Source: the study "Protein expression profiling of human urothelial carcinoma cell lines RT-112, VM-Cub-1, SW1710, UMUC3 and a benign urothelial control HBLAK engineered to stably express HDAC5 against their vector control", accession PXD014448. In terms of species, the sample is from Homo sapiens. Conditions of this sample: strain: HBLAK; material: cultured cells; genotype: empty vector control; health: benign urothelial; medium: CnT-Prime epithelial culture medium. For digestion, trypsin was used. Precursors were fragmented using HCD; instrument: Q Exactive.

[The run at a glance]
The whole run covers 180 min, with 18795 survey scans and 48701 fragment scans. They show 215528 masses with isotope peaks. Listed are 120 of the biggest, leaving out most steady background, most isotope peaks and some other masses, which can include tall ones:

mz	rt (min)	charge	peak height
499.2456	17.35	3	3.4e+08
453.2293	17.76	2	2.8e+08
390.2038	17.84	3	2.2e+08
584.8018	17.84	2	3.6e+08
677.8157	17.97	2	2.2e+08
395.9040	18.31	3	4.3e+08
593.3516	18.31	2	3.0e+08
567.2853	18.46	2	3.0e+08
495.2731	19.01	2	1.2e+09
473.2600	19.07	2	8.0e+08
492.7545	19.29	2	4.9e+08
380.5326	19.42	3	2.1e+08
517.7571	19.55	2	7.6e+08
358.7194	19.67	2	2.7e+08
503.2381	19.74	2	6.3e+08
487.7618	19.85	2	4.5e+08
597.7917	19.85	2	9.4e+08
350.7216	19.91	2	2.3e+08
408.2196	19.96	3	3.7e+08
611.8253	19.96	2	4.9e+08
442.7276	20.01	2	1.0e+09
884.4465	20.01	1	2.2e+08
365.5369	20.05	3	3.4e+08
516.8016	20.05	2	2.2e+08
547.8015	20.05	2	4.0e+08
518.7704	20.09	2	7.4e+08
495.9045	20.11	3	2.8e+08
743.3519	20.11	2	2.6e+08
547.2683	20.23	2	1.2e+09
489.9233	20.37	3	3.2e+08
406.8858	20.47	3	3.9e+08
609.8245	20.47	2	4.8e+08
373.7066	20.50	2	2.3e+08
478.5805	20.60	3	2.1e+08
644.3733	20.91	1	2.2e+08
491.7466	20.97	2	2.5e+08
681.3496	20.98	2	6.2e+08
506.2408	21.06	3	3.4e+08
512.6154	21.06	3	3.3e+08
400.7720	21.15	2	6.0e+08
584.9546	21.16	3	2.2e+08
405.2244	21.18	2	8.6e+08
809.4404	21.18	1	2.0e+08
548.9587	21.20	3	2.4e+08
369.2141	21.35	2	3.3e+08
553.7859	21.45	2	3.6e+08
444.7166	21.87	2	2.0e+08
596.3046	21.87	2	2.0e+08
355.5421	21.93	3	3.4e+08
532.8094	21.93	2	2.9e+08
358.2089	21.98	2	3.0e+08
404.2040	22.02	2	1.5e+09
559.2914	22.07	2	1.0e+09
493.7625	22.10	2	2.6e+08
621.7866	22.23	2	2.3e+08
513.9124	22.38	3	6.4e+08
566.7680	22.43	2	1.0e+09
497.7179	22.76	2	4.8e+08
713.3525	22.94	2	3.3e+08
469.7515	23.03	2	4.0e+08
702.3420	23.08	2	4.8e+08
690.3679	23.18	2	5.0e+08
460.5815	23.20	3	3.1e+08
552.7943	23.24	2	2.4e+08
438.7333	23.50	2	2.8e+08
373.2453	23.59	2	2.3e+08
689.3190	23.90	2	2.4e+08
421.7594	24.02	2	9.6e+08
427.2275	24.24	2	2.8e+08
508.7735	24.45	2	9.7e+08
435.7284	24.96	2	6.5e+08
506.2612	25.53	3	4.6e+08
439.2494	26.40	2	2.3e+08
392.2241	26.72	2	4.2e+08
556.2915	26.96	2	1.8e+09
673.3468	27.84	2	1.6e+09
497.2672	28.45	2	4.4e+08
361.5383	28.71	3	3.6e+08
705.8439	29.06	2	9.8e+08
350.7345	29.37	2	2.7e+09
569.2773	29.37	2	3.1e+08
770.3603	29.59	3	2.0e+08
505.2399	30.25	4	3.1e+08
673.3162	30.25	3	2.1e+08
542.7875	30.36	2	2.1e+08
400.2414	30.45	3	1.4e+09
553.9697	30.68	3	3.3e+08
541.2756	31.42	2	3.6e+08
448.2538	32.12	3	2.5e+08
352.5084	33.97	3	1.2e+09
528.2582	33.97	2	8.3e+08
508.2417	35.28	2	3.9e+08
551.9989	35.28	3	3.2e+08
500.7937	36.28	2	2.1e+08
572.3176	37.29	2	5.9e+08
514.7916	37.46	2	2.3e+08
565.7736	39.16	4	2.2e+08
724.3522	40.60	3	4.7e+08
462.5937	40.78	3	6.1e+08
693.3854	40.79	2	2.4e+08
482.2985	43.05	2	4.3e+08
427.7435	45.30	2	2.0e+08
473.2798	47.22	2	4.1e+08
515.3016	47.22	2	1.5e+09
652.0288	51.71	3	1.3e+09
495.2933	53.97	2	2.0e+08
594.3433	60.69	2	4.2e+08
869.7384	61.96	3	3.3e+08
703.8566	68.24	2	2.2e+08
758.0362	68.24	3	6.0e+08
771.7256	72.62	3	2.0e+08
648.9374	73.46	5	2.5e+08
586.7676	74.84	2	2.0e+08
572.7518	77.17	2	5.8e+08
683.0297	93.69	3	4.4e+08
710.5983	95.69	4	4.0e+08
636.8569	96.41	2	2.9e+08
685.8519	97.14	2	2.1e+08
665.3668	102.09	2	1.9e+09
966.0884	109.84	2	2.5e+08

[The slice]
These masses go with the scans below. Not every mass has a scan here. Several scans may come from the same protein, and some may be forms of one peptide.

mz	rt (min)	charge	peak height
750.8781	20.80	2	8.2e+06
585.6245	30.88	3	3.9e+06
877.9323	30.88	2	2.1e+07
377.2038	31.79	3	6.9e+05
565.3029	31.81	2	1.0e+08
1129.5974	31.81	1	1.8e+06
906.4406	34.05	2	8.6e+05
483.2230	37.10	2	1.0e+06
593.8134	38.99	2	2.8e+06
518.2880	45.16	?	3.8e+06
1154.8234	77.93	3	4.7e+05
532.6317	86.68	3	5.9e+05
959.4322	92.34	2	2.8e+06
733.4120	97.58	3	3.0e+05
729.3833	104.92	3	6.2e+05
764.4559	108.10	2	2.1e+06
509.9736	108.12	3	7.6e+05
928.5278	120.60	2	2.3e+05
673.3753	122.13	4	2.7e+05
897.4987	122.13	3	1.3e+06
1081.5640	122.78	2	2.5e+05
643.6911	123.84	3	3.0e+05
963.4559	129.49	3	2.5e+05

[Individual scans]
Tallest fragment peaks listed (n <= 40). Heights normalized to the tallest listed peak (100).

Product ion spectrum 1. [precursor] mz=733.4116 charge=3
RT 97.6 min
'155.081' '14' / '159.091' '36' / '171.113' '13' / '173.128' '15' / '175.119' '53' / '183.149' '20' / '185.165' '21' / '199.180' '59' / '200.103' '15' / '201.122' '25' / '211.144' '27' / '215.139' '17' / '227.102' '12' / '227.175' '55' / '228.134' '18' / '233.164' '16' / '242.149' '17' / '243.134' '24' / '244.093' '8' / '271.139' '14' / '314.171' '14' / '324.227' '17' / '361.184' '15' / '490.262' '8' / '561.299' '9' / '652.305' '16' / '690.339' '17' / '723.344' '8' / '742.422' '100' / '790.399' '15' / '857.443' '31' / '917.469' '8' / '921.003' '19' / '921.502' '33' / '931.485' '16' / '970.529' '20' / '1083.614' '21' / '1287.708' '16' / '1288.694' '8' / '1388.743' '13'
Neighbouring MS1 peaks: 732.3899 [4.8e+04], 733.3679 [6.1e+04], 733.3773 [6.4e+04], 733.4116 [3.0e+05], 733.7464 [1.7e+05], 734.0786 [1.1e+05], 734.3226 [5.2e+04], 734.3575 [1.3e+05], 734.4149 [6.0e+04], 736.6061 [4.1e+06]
Ions assigned: {"y1": 175.12, "y3": 361.18, "y6": 742.42, "y7": 857.44, "y8": 970.53, "y9": 1083.61, "y11": 1287.71, "y12": 1388.74, "b2": 227.18, "a2": 199.18, "internal AQ": 200.10, "internal LE-CO": 215.14, "internal LE": 243.13, "internal AQA": 271.14, "internal LEA": 314.17}
Best candidate: LLLEAQAATGFLLDPVK(cam)GER - very low, 35% / something unlisted - moderate, 65%
Protein: Plectin (PLEC, Q15149), if the peptide is right

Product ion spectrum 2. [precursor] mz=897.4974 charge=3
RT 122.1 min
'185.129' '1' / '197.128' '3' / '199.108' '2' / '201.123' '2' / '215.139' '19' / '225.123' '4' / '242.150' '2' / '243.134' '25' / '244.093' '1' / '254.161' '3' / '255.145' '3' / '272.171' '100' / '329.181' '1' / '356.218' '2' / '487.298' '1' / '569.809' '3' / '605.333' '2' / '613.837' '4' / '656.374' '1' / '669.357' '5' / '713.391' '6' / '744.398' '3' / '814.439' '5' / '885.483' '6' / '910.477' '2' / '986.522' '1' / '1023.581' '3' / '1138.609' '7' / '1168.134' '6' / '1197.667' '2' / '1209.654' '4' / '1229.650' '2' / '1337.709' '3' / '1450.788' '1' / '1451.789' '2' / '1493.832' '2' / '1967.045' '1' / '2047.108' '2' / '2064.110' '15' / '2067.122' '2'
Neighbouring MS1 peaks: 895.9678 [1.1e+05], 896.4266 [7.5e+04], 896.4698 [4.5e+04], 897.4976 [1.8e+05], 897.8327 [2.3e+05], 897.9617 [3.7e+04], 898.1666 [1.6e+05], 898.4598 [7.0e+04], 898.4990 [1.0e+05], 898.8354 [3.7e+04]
Ions assigned: {"y2": 272.17, "y6": 656.37, "y7": 713.39, "y8": 814.44, "y9": 885.48, "y12": 1197.67, "y22++": 1168.13, "b2": 243.13, "b3": 356.22, "b13": 1493.83, "y2-H2O": 254.16, "y2-NH3": 255.15, "b2-H2O": 225.12, "a2": 215.14, "internal AL": 185.13, "internal PT": 199.11, "internal QL": 242.15, "internal TGGI": 329.18}
Best candidate: ELIPTEEALRLLDAQLATGGIVDPR - high, 90%
Protein: Plectin (PLEC, Q15149)

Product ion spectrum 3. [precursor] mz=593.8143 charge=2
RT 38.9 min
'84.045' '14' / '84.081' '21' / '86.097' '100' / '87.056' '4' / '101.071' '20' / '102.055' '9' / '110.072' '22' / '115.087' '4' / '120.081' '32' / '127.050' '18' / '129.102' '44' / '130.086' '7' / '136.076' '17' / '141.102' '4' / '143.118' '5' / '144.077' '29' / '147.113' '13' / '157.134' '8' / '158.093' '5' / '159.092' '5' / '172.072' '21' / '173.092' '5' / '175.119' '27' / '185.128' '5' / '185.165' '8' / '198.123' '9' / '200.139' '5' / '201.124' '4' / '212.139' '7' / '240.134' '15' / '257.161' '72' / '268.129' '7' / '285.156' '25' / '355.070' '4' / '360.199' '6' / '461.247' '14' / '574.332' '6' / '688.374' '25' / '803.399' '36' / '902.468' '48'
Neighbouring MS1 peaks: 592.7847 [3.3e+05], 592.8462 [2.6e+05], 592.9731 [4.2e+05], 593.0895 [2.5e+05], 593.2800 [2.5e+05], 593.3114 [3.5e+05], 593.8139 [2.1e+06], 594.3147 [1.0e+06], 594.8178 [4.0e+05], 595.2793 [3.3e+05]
Ions assigned: {"y1": 175.12, "y3": 360.20, "y4": 461.25, "y5": 574.33, "y6": 688.37, "y7": 803.40, "y8": 902.47, "b1": 172.07, "b2": 285.16, "y1-NH3": 158.09, "b2-NH3": 268.13, "a1": 144.08, "a2": 257.16, "imm(Q-NH3)": 84.05, "imm(L/I)": 86.10, "imm(N)": 87.06, "imm(Q)": 101.07}
Best candidate: (cam)-NLVDNITGQR - high, 85% / something unlisted - very low, 15%
Protein: Plectin (PLEC, Q15149)

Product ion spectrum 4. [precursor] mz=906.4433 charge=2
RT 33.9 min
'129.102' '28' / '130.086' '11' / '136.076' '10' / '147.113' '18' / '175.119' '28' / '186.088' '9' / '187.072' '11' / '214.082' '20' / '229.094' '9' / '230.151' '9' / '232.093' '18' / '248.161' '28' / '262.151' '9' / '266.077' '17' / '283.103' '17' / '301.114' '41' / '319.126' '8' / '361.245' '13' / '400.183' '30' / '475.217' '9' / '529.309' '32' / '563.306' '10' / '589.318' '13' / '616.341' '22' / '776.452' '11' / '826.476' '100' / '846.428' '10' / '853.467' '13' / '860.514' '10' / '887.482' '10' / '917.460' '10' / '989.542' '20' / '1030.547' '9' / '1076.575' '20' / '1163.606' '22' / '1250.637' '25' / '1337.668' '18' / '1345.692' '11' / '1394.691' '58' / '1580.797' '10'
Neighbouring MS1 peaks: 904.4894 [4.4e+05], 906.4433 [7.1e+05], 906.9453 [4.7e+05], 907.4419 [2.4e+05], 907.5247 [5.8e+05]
Ions assigned: {"y1": 175.12, "y2": 262.15, "y5": 529.31, "y6": 616.34, "y8": 826.48, "y9": 989.54, "y10": 1076.58, "y11": 1163.61, "y12": 1250.64, "y13": 1337.67, "y14": 1394.69, "y16": 1580.80, "b2": 232.09, "b3": 319.13, "b5": 475.22, "b2-H2O": 214.08, "b3-H2O": 301.11, "b4-H2O": 400.18, "imm(Y)": 136.08}
Best candidate: (cam)-SSSVGSSSSYPISPAVSR - moderate, 70% / something unlisted - very low, 30%
Protein: Plectin (PLEC, Q15149), if the peptide is right

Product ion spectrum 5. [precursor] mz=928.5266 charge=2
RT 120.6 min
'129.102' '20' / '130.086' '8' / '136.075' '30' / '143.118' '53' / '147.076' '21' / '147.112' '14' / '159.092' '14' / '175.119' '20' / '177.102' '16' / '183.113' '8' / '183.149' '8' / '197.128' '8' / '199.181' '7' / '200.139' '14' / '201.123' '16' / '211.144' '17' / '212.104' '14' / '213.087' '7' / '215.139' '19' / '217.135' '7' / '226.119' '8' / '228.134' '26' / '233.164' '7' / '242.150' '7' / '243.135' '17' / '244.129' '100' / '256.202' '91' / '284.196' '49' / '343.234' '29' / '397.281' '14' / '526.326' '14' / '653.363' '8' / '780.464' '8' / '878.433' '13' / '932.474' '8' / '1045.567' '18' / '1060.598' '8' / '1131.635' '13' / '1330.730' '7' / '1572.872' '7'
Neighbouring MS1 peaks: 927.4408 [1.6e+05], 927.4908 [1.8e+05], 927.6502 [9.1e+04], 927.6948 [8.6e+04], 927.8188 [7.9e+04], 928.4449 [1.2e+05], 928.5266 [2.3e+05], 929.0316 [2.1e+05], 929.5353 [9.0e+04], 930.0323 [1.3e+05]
Ions assigned: {"y1": 147.11, "y3": 343.23, "y10": 1060.60, "y11": 1131.64, "y13": 1330.73, "y15": 1572.87, "b2": 284.20, "b3": 397.28, "b4": 526.33, "y1-H2O": 129.10, "y1-NH3": 130.09, "a1": 143.12, "a2": 256.20, "internal AAT-H2O": 226.12, "internal AAT": 244.13}
Best candidate: (cam)-LLLEAQAATGFLLDPVK - very low, 35% / something unlisted - moderate, 65%
Protein: Plectin (PLEC, Q15149), if the peptide is right

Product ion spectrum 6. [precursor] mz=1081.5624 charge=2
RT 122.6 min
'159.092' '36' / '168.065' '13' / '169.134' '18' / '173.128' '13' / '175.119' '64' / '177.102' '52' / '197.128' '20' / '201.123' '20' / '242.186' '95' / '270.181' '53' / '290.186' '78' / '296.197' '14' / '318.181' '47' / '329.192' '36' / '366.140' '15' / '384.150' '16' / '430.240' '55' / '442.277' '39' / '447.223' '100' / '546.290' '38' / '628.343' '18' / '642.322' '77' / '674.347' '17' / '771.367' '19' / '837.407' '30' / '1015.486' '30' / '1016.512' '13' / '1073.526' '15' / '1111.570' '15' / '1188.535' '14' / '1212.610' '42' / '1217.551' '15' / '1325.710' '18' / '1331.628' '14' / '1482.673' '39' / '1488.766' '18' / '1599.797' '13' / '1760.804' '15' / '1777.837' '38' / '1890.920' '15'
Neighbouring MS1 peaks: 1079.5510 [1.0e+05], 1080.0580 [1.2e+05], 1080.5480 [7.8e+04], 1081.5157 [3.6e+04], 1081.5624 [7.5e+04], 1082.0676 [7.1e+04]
Ions assigned: {"y1": 175.12, "y3": 329.19, "y4": 430.24, "y6": 642.32, "y7": 771.37, "y11": 1111.57, "y12": 1212.61, "y13": 1325.71, "y14": 1488.77, "b2": 318.18, "b3": 447.22, "b4": 546.29, "b5": 674.35, "b6": 837.41, "y15-NH3": 1599.80, "a1": 177.10, "a2": 290.19}
Best candidate: (cam)-FLEVQYLTGGLIEPDTPGR - moderate, 75% / something unlisted - very low, 25%
Protein: Plectin (PLEC, Q15149), if the peptide is right

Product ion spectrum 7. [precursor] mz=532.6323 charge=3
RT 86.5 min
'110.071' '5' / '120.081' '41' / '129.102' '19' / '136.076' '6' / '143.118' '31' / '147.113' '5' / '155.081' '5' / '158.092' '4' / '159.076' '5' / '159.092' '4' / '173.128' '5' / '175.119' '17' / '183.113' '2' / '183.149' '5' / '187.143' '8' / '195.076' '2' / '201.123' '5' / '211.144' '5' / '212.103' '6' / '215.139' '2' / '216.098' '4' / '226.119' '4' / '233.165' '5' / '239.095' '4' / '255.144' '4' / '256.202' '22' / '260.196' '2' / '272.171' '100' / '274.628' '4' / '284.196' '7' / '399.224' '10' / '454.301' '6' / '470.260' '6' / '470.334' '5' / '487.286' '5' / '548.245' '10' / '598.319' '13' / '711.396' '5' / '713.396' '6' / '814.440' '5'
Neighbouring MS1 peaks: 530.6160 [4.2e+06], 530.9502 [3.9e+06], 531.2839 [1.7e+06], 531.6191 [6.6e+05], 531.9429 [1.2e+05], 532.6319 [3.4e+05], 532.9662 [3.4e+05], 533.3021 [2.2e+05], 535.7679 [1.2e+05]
Relative to scan 2, the neutral mass is about 1094.60 Da lighter. The peaks in common include scan 2's y2, y7 and y8.
Ions assigned: {"y1": 175.12, "y2": 272.17, "y7": 713.40, "y8": 814.44, "b2": 284.20, "b3": 399.22, "b4": 470.26, "b5": 598.32, "b6": 711.40, "y1-NH3": 158.09, "y2-NH3": 255.14, "a1": 143.12, "a2": 256.20, "internal TG": 159.08, "internal TGG": 216.10}
Best candidate: (cam)-LLDAQLATGGIVDPR - moderate, 75% / something unlisted - very low, 25%
Protein: Plectin (PLEC, Q15149), if the peptide is right

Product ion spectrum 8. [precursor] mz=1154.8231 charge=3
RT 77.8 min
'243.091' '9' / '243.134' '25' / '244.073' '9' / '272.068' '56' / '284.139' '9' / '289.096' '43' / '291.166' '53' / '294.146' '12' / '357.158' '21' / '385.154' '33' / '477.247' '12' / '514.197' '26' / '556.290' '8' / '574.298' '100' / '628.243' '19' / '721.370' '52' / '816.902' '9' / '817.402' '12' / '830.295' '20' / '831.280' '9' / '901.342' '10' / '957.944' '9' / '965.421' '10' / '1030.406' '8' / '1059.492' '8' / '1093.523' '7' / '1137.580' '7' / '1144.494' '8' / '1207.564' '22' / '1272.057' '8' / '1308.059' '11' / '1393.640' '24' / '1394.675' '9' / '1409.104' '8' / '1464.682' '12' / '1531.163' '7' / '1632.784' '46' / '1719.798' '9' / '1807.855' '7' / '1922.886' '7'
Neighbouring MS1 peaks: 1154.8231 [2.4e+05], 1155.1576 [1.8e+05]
Ions assigned: {"y3": 291.17, "y4": 477.25, "y5": 574.30, "y6": 721.37, "y8": 965.42, "y9": 1093.52, "y10": 1207.56, "y11": 1393.64, "y12": 1464.68, "y14": 1632.78, "y14++": 816.90, "y15": 1719.80, "y23++": 1272.06, "b2": 289.10, "y5-H2O": 556.29, "b2-NH3": 272.07, "b3-NH3": 385.15, "b4-NH3": 514.20, "b5-H2O": 628.24, "b7-H2O": 830.30, "b7-NH3": 831.28, "b8-H2O": 901.34, "internal LE": 243.13, "internal PW": 284.14, "y14++ isotope": 817.40}
Best candidate: QC(cam)LEDSDAGASNEYDSSPAAWNKEDFPWSGK via the M+1 peak - moderate, 80% / QC(cam)LEDSDAGASN(deam)EYDSSPAAWNKEDFPWSGK - very low, 5%
Protein: ATP-dependent DNA helicase Q1 (RECQL, P46063)

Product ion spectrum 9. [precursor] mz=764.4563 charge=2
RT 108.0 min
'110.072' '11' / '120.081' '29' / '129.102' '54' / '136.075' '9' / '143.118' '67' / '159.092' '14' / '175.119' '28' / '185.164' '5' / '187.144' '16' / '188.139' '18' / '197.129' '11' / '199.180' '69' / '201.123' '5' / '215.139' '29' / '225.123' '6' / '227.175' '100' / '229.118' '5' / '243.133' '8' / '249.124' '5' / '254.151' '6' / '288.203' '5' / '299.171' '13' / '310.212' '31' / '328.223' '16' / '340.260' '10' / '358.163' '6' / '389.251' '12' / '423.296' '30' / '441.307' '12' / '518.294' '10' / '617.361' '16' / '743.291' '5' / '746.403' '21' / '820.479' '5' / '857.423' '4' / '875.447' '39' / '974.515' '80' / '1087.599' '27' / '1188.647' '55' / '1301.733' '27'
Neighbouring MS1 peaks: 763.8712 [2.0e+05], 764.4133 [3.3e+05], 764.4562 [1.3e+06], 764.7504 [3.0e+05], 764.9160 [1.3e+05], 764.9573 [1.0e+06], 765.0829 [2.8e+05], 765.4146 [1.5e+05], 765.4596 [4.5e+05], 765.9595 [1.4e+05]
Ions assigned: {"y1": 175.12, "y2": 288.20, "y3": 389.25, "y4": 518.29, "y5": 617.36, "y6": 746.40, "y7": 875.45, "y8": 974.52, "y9": 1087.60, "y10": 1188.65, "y11": 1301.73, "b2": 227.18, "b3": 340.26, "b4": 441.31, "b4-H2O": 423.30, "a2": 199.18, "internal IT-CO": 187.14, "internal IT-H2O": 197.13, "internal VE-CO": 201.12, "internal IT": 215.14, "internal VE": 229.12, "internal LIT-H2O": 310.21, "internal LIT": 328.22, "internal VEE": 358.16}
Best candidate: ILITIVEEVETLR - very high, 99%
Protein: Plectin (PLEC, Q15149)

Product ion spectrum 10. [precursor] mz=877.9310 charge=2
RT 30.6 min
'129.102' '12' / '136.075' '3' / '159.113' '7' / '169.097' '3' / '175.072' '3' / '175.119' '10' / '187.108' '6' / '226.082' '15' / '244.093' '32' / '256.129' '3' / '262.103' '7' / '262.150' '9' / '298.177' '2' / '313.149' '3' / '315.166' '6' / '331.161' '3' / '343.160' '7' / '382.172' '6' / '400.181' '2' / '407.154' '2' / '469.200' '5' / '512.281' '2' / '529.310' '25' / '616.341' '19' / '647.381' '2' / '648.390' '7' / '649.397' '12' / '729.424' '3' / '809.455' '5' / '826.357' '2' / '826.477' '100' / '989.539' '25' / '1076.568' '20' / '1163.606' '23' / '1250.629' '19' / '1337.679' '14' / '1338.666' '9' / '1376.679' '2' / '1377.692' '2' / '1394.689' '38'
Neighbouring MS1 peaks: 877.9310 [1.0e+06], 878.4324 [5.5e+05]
Ions assigned: {"y1": 175.12, "y2": 262.15, "y5": 529.31, "y6": 616.34, "y7": 729.42, "y8": 826.48, "y9": 989.54, "y10": 1076.57, "y11": 1163.61, "y12": 1250.63, "y13": 1337.68, "y14": 1394.69, "b2": 175.07, "b3": 262.10, "y5-NH3": 512.28, "y8-NH3": 809.46, "y14-H2O": 1376.68, "b3-H2O": 244.09, "b4-H2O": 343.16, "b5-H2O": 400.18, "internal SV-CO": 159.11, "internal PA": 169.10, "internal SV": 187.11, "internal SPA": 256.13, "internal PIS": 298.18, "internal SSVG": 331.16, "imm(Y)": 136.08, "y14-H2O isotope": 1377.69}
Best candidate: SSSVGSSSSYPISPAVSR - very high, 99%
Protein: Plectin (PLEC, Q15149)

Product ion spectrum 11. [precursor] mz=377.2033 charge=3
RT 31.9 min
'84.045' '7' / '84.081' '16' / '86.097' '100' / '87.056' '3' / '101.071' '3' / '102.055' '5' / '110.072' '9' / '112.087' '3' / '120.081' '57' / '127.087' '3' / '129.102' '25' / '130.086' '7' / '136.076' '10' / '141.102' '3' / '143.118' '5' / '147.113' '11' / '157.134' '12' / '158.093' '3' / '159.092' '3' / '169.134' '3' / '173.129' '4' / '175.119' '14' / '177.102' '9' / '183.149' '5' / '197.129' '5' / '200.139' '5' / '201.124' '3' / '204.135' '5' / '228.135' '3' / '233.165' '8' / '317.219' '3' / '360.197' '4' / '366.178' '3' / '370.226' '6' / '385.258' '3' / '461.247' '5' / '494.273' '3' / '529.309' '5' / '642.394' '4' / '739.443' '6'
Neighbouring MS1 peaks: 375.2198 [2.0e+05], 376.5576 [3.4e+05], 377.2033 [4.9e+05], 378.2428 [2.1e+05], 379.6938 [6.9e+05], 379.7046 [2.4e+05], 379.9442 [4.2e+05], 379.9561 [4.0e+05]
Compared with scan 3, the neutral mass is about 57.03 Da lighter. Shared peaks include scan 3's y1, y3 and y4. Shifted by that mass: that scan's b2 to 228.14.
Ions assigned: {"y1": 175.12, "y3": 360.20, "y4": 461.25, "b2": 228.14, "y1-NH3": 158.09, "a1": 87.06, "a2": 200.14, "imm(Q-NH3)": 84.05, "imm(L/I)": 86.10, "imm(Q)": 101.07, "imm(R-NH3)": 112.09}
Best candidate: NLVDNITGQR - high, 90%
Protein: Plectin (PLEC, Q15149)

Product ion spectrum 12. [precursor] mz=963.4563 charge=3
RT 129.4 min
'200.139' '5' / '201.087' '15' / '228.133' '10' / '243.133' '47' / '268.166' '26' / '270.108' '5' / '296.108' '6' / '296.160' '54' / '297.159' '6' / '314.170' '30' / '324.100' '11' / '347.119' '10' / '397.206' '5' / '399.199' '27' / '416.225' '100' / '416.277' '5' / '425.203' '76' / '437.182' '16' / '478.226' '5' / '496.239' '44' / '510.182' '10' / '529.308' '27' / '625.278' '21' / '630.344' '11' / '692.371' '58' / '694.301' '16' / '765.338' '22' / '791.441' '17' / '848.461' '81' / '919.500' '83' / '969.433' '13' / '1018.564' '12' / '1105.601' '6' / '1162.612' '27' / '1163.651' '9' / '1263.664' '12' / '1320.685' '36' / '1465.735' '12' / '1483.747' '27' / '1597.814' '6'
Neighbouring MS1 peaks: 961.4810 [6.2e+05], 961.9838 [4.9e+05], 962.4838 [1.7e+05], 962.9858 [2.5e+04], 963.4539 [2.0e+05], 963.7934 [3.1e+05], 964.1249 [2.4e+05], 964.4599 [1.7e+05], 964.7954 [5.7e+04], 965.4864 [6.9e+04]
Ions assigned: {"y4": 416.23, "y5": 529.31, "y6": 692.37, "y7": 791.44, "y8": 848.46, "y9": 919.50, "y10": 1018.56, "y11": 1105.60, "y12": 1162.61, "y13": 1263.66, "y14": 1320.69, "y15": 1483.75, "b2": 201.09, "b3": 314.17, "b4": 425.20, "b5": 496.24, "b6": 625.28, "b9": 969.43, "y4-NH3": 399.20, "y15-H2O": 1465.74, "b3-H2O": 296.16, "b5-H2O": 478.23, "b7-H2O": 694.30, "b8-H2O": 765.34, "a4": 397.21, "internal VAG": 228.13, "internal LPG": 268.17, "internal C(cam)Y-CO": 296.11, "internal C(cam)Y": 324.10, "internal WC(cam)": 347.12, "internal C(cam)YL": 437.18, "internal WC(cam)Y": 510.18}
Best candidate: EALE(-h2o)AESAWC(cam)YLYGTGSVAGVYLPGSR - very low, 30% / EALEAES(-h2o)AWC(cam)YLYGTGSVAGVYLPGSR - very low, 30% / EALEAE(-h2o)SAWC(cam)YLYGTGSVAGVYLPGSR - very low, 25% / something unlisted - very low, 15%
Protein: Plectin (PLEC, Q15149)

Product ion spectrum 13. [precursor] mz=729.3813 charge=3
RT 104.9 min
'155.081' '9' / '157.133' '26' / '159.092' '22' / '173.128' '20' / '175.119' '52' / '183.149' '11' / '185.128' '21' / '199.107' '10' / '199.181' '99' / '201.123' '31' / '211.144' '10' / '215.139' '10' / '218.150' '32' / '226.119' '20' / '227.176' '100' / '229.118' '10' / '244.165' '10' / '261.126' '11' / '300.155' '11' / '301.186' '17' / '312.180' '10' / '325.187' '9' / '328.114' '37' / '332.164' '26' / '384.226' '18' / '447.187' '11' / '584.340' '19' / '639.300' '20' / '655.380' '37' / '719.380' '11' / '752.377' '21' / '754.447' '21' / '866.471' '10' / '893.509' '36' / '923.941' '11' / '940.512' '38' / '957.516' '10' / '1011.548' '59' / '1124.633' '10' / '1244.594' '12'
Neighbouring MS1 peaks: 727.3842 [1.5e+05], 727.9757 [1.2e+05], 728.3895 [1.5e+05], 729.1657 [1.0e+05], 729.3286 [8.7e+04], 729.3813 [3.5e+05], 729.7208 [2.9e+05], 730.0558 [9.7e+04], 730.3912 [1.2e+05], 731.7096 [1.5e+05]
Ions assigned: {"y2": 218.15, "y5": 639.30, "y6": 752.38, "y10": 1244.59, "y15++": 923.94, "b2": 227.18, "y2-NH3": 201.12, "a2": 199.18, "internal PDD": 328.11}
Best candidate: LLIPDDFKDYTLLYEEAK - high, 90%
Protein: BTB/POZ domain-containing protein KCTD1 (KCTD1, Q719H9)

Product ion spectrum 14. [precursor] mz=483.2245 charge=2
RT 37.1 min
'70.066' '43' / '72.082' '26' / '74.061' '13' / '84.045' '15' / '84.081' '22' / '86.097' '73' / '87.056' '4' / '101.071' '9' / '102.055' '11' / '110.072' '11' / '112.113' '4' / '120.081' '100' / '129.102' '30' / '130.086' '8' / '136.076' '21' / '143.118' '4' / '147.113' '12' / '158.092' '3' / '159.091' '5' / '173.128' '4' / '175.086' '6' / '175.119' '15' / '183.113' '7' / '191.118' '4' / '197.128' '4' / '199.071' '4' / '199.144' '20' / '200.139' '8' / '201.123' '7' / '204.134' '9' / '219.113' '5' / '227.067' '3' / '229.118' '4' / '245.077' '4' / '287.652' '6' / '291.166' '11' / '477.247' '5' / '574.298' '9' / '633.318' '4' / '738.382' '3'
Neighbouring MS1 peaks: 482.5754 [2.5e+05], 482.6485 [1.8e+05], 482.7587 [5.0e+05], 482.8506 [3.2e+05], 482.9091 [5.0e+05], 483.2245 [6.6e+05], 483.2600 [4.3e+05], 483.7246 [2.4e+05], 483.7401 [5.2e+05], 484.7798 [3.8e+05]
Ions assigned: {"y1": 147.11, "y2": 204.13, "y3": 291.17, "y4": 477.25, "y5": 574.30, "y5++": 287.65, "b2": 245.08, "y1-H2O": 129.10, "y1-NH3": 130.09, "b2-H2O": 227.07, "a1": 102.06, "imm(P)": 70.07, "imm(E-H2O)": 84.05, "imm(K-NH3)": 84.08, "imm(F)": 120.08, "imm(W)": 159.09}
Best candidate: EDFPWSGK - very high, 99%
Protein: ATP-dependent DNA helicase Q1 (RECQL, P46063)

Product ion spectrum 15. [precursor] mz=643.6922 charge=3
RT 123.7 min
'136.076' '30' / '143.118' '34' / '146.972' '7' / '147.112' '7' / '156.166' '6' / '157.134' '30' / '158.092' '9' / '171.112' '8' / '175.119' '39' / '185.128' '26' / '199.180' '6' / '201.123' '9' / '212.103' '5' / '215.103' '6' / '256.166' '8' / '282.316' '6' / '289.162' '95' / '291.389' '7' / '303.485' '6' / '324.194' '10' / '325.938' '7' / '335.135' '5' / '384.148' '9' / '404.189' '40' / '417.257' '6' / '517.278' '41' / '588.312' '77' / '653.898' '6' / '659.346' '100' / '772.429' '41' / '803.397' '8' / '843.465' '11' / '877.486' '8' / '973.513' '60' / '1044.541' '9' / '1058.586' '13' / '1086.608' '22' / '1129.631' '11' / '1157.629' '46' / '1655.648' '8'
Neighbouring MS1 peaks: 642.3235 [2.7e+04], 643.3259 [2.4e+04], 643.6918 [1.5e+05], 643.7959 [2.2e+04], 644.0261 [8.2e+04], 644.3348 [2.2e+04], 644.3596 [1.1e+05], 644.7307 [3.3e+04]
Ions assigned: {"y1": 175.12, "y3": 289.16, "y4": 404.19, "y5": 517.28, "y6": 588.31, "y7": 659.35, "y8": 772.43, "y9": 843.47, "b2": 171.11, "b7": 803.40, "b9": 973.51, "b10": 1086.61, "b11": 1157.63, "y1-NH3": 158.09, "a2": 143.12, "a11": 1129.63, "internal AL-CO": 157.13, "internal AL": 185.13, "internal VD": 215.10, "internal ALA": 256.17}
Best candidate: GLVDFRDVALALAALDGGR - very high, 99%
Protein: Lysophospholipid acyltransferase LPCAT4 (LPCAT4, Q643R3)

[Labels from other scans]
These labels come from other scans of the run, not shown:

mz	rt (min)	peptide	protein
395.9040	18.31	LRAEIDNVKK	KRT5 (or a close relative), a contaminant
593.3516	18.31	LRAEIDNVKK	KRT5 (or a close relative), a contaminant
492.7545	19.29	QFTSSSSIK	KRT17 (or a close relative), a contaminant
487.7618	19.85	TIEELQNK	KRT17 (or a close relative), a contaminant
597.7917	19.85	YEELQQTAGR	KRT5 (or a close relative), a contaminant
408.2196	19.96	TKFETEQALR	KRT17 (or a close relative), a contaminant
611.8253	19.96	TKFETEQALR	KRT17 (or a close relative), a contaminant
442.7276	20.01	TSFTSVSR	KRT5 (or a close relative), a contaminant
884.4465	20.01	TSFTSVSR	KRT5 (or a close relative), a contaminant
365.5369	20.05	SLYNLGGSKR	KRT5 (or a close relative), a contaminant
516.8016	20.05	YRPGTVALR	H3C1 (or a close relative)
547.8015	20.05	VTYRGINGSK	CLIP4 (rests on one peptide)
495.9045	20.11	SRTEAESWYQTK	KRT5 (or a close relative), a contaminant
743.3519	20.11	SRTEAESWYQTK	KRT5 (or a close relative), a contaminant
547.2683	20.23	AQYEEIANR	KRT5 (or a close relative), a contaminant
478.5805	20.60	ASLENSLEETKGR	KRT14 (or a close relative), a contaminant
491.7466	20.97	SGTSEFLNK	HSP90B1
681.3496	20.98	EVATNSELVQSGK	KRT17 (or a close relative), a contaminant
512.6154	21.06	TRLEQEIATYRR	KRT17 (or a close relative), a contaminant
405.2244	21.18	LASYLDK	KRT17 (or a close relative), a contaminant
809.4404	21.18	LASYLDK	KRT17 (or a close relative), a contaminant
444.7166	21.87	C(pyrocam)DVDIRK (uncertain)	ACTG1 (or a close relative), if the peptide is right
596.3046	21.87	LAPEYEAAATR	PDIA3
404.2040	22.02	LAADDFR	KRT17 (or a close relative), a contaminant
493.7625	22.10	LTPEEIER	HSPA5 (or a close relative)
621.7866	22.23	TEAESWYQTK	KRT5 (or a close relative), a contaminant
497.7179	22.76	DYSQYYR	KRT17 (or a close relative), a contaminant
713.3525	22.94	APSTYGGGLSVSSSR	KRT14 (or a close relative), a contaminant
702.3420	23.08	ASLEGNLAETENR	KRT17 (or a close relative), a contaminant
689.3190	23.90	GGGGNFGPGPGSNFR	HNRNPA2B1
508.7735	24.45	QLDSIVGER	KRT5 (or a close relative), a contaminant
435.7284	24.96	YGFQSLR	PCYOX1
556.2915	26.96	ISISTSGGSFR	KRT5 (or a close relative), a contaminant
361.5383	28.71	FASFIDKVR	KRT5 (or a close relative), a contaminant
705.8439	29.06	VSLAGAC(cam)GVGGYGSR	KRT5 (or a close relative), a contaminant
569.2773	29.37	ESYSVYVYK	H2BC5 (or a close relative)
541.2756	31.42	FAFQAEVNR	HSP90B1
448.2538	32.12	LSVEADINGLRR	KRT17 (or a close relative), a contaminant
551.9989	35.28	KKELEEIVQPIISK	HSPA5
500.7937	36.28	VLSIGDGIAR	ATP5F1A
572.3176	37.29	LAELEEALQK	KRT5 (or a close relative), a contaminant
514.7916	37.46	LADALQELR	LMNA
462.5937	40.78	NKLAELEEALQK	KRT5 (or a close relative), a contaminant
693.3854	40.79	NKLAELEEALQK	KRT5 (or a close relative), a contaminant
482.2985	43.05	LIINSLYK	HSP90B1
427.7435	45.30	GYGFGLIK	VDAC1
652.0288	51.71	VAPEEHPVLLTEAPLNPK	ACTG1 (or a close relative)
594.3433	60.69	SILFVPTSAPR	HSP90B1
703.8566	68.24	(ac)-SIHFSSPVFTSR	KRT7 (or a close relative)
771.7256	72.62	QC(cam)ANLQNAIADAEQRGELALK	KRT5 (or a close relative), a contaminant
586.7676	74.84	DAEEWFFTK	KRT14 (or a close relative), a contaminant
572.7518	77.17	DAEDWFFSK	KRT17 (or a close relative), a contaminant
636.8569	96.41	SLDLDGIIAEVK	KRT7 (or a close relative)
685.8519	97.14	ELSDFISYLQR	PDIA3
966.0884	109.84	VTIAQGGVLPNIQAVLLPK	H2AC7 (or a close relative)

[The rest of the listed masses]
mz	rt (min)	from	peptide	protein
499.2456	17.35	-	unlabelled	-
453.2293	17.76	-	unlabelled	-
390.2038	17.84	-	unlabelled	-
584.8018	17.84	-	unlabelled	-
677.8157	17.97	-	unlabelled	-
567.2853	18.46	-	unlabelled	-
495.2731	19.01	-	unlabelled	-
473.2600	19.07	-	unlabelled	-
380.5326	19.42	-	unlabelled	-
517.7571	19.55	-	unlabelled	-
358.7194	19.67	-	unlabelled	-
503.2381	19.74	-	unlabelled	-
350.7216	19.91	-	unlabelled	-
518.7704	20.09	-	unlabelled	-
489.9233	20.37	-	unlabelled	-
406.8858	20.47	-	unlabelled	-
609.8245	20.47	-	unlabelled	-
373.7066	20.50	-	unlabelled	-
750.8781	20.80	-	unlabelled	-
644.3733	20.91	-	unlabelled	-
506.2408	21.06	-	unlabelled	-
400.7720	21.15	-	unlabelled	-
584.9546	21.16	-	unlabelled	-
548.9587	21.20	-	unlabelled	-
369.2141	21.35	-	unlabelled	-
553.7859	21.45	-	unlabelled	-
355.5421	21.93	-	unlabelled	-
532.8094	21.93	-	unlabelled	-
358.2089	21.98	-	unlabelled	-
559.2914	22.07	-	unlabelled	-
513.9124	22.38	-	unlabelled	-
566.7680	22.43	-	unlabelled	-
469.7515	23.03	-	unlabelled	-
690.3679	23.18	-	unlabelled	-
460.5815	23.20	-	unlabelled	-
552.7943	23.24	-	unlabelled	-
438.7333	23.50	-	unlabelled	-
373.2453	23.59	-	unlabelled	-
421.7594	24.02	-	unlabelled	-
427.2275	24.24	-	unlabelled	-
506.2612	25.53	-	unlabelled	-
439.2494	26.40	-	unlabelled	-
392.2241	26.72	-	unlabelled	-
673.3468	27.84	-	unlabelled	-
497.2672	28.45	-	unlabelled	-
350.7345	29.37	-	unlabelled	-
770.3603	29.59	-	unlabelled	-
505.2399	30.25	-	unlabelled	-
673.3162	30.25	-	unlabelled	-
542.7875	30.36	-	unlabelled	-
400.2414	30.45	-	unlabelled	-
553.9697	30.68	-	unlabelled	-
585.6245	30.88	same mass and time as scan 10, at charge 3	SSSVGSSSSYPISPAVSR	PLEC
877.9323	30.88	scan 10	SSSVGSSSSYPISPAVSR	PLEC
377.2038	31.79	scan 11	NLVDNITGQR	PLEC
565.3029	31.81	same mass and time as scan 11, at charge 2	NLVDNITGQR	PLEC
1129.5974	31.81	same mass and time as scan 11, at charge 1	NLVDNITGQR	PLEC
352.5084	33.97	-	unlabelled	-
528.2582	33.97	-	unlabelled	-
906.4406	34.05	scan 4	(cam)-SSSVGSSSSYPISPAVSR (uncertain)	PLEC, if the peptide is right
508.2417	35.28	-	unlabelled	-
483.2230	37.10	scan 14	EDFPWSGK	RECQL
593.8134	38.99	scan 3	(cam)-NLVDNITGQR	PLEC
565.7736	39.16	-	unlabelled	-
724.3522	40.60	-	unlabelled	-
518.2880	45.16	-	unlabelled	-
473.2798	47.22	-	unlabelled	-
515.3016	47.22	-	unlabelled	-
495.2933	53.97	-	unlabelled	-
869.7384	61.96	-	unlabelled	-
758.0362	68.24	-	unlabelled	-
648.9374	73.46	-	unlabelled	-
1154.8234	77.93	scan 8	QC(cam)LEDSDAGASNEYDSSPAAWNKEDFPWSGK via the M+1 peak (uncertain)	RECQL
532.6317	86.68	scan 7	(cam)-LLDAQLATGGIVDPR (uncertain)	PLEC, if the peptide is right
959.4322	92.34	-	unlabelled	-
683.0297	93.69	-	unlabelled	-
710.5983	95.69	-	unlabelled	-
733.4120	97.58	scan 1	LLLEAQAATGFLLDPVK(cam)GER (only a guess)	PLEC, if the peptide is right
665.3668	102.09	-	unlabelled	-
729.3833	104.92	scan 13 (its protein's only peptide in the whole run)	LLIPDDFKDYTLLYEEAK	KCTD1 (rests on one peptide)
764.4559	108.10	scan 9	ILITIVEEVETLR	PLEC
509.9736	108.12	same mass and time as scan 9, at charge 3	ILITIVEEVETLR	PLEC
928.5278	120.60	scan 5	(cam)-LLLEAQAATGFLLDPVK (only a guess)	PLEC, if the peptide is right
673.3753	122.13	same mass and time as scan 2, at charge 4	ELIPTEEALRLLDAQLATGGIVDPR	PLEC
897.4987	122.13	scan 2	ELIPTEEALRLLDAQLATGGIVDPR	PLEC
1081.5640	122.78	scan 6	(cam)-FLEVQYLTGGLIEPDTPGR (uncertain)	PLEC, if the peptide is right
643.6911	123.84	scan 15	GLVDFRDVALALAALDGGR	LPCAT4
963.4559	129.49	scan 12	EALE(-h2o)AESAWC(cam)YLYGTGSVAGVYLPGSR (site uncertain)	PLEC

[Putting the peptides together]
- Scans 2, 3, 9, 10, 11 and 12: 5 peptides of Plectin (PLEC, Q15149). These scans cover residues 3424-3436, 3812-3838, 3926-3950, 4384-4401 and 4438-4447 of its 4684 residues. Scans 1, 4, 5, 6 and 7 may belong here too.
- Scans 8 and 14: 2 peptides of ATP-dependent DNA helicase Q1 (RECQL, P46063). These scans cover residues 48-78 of its 649 residues.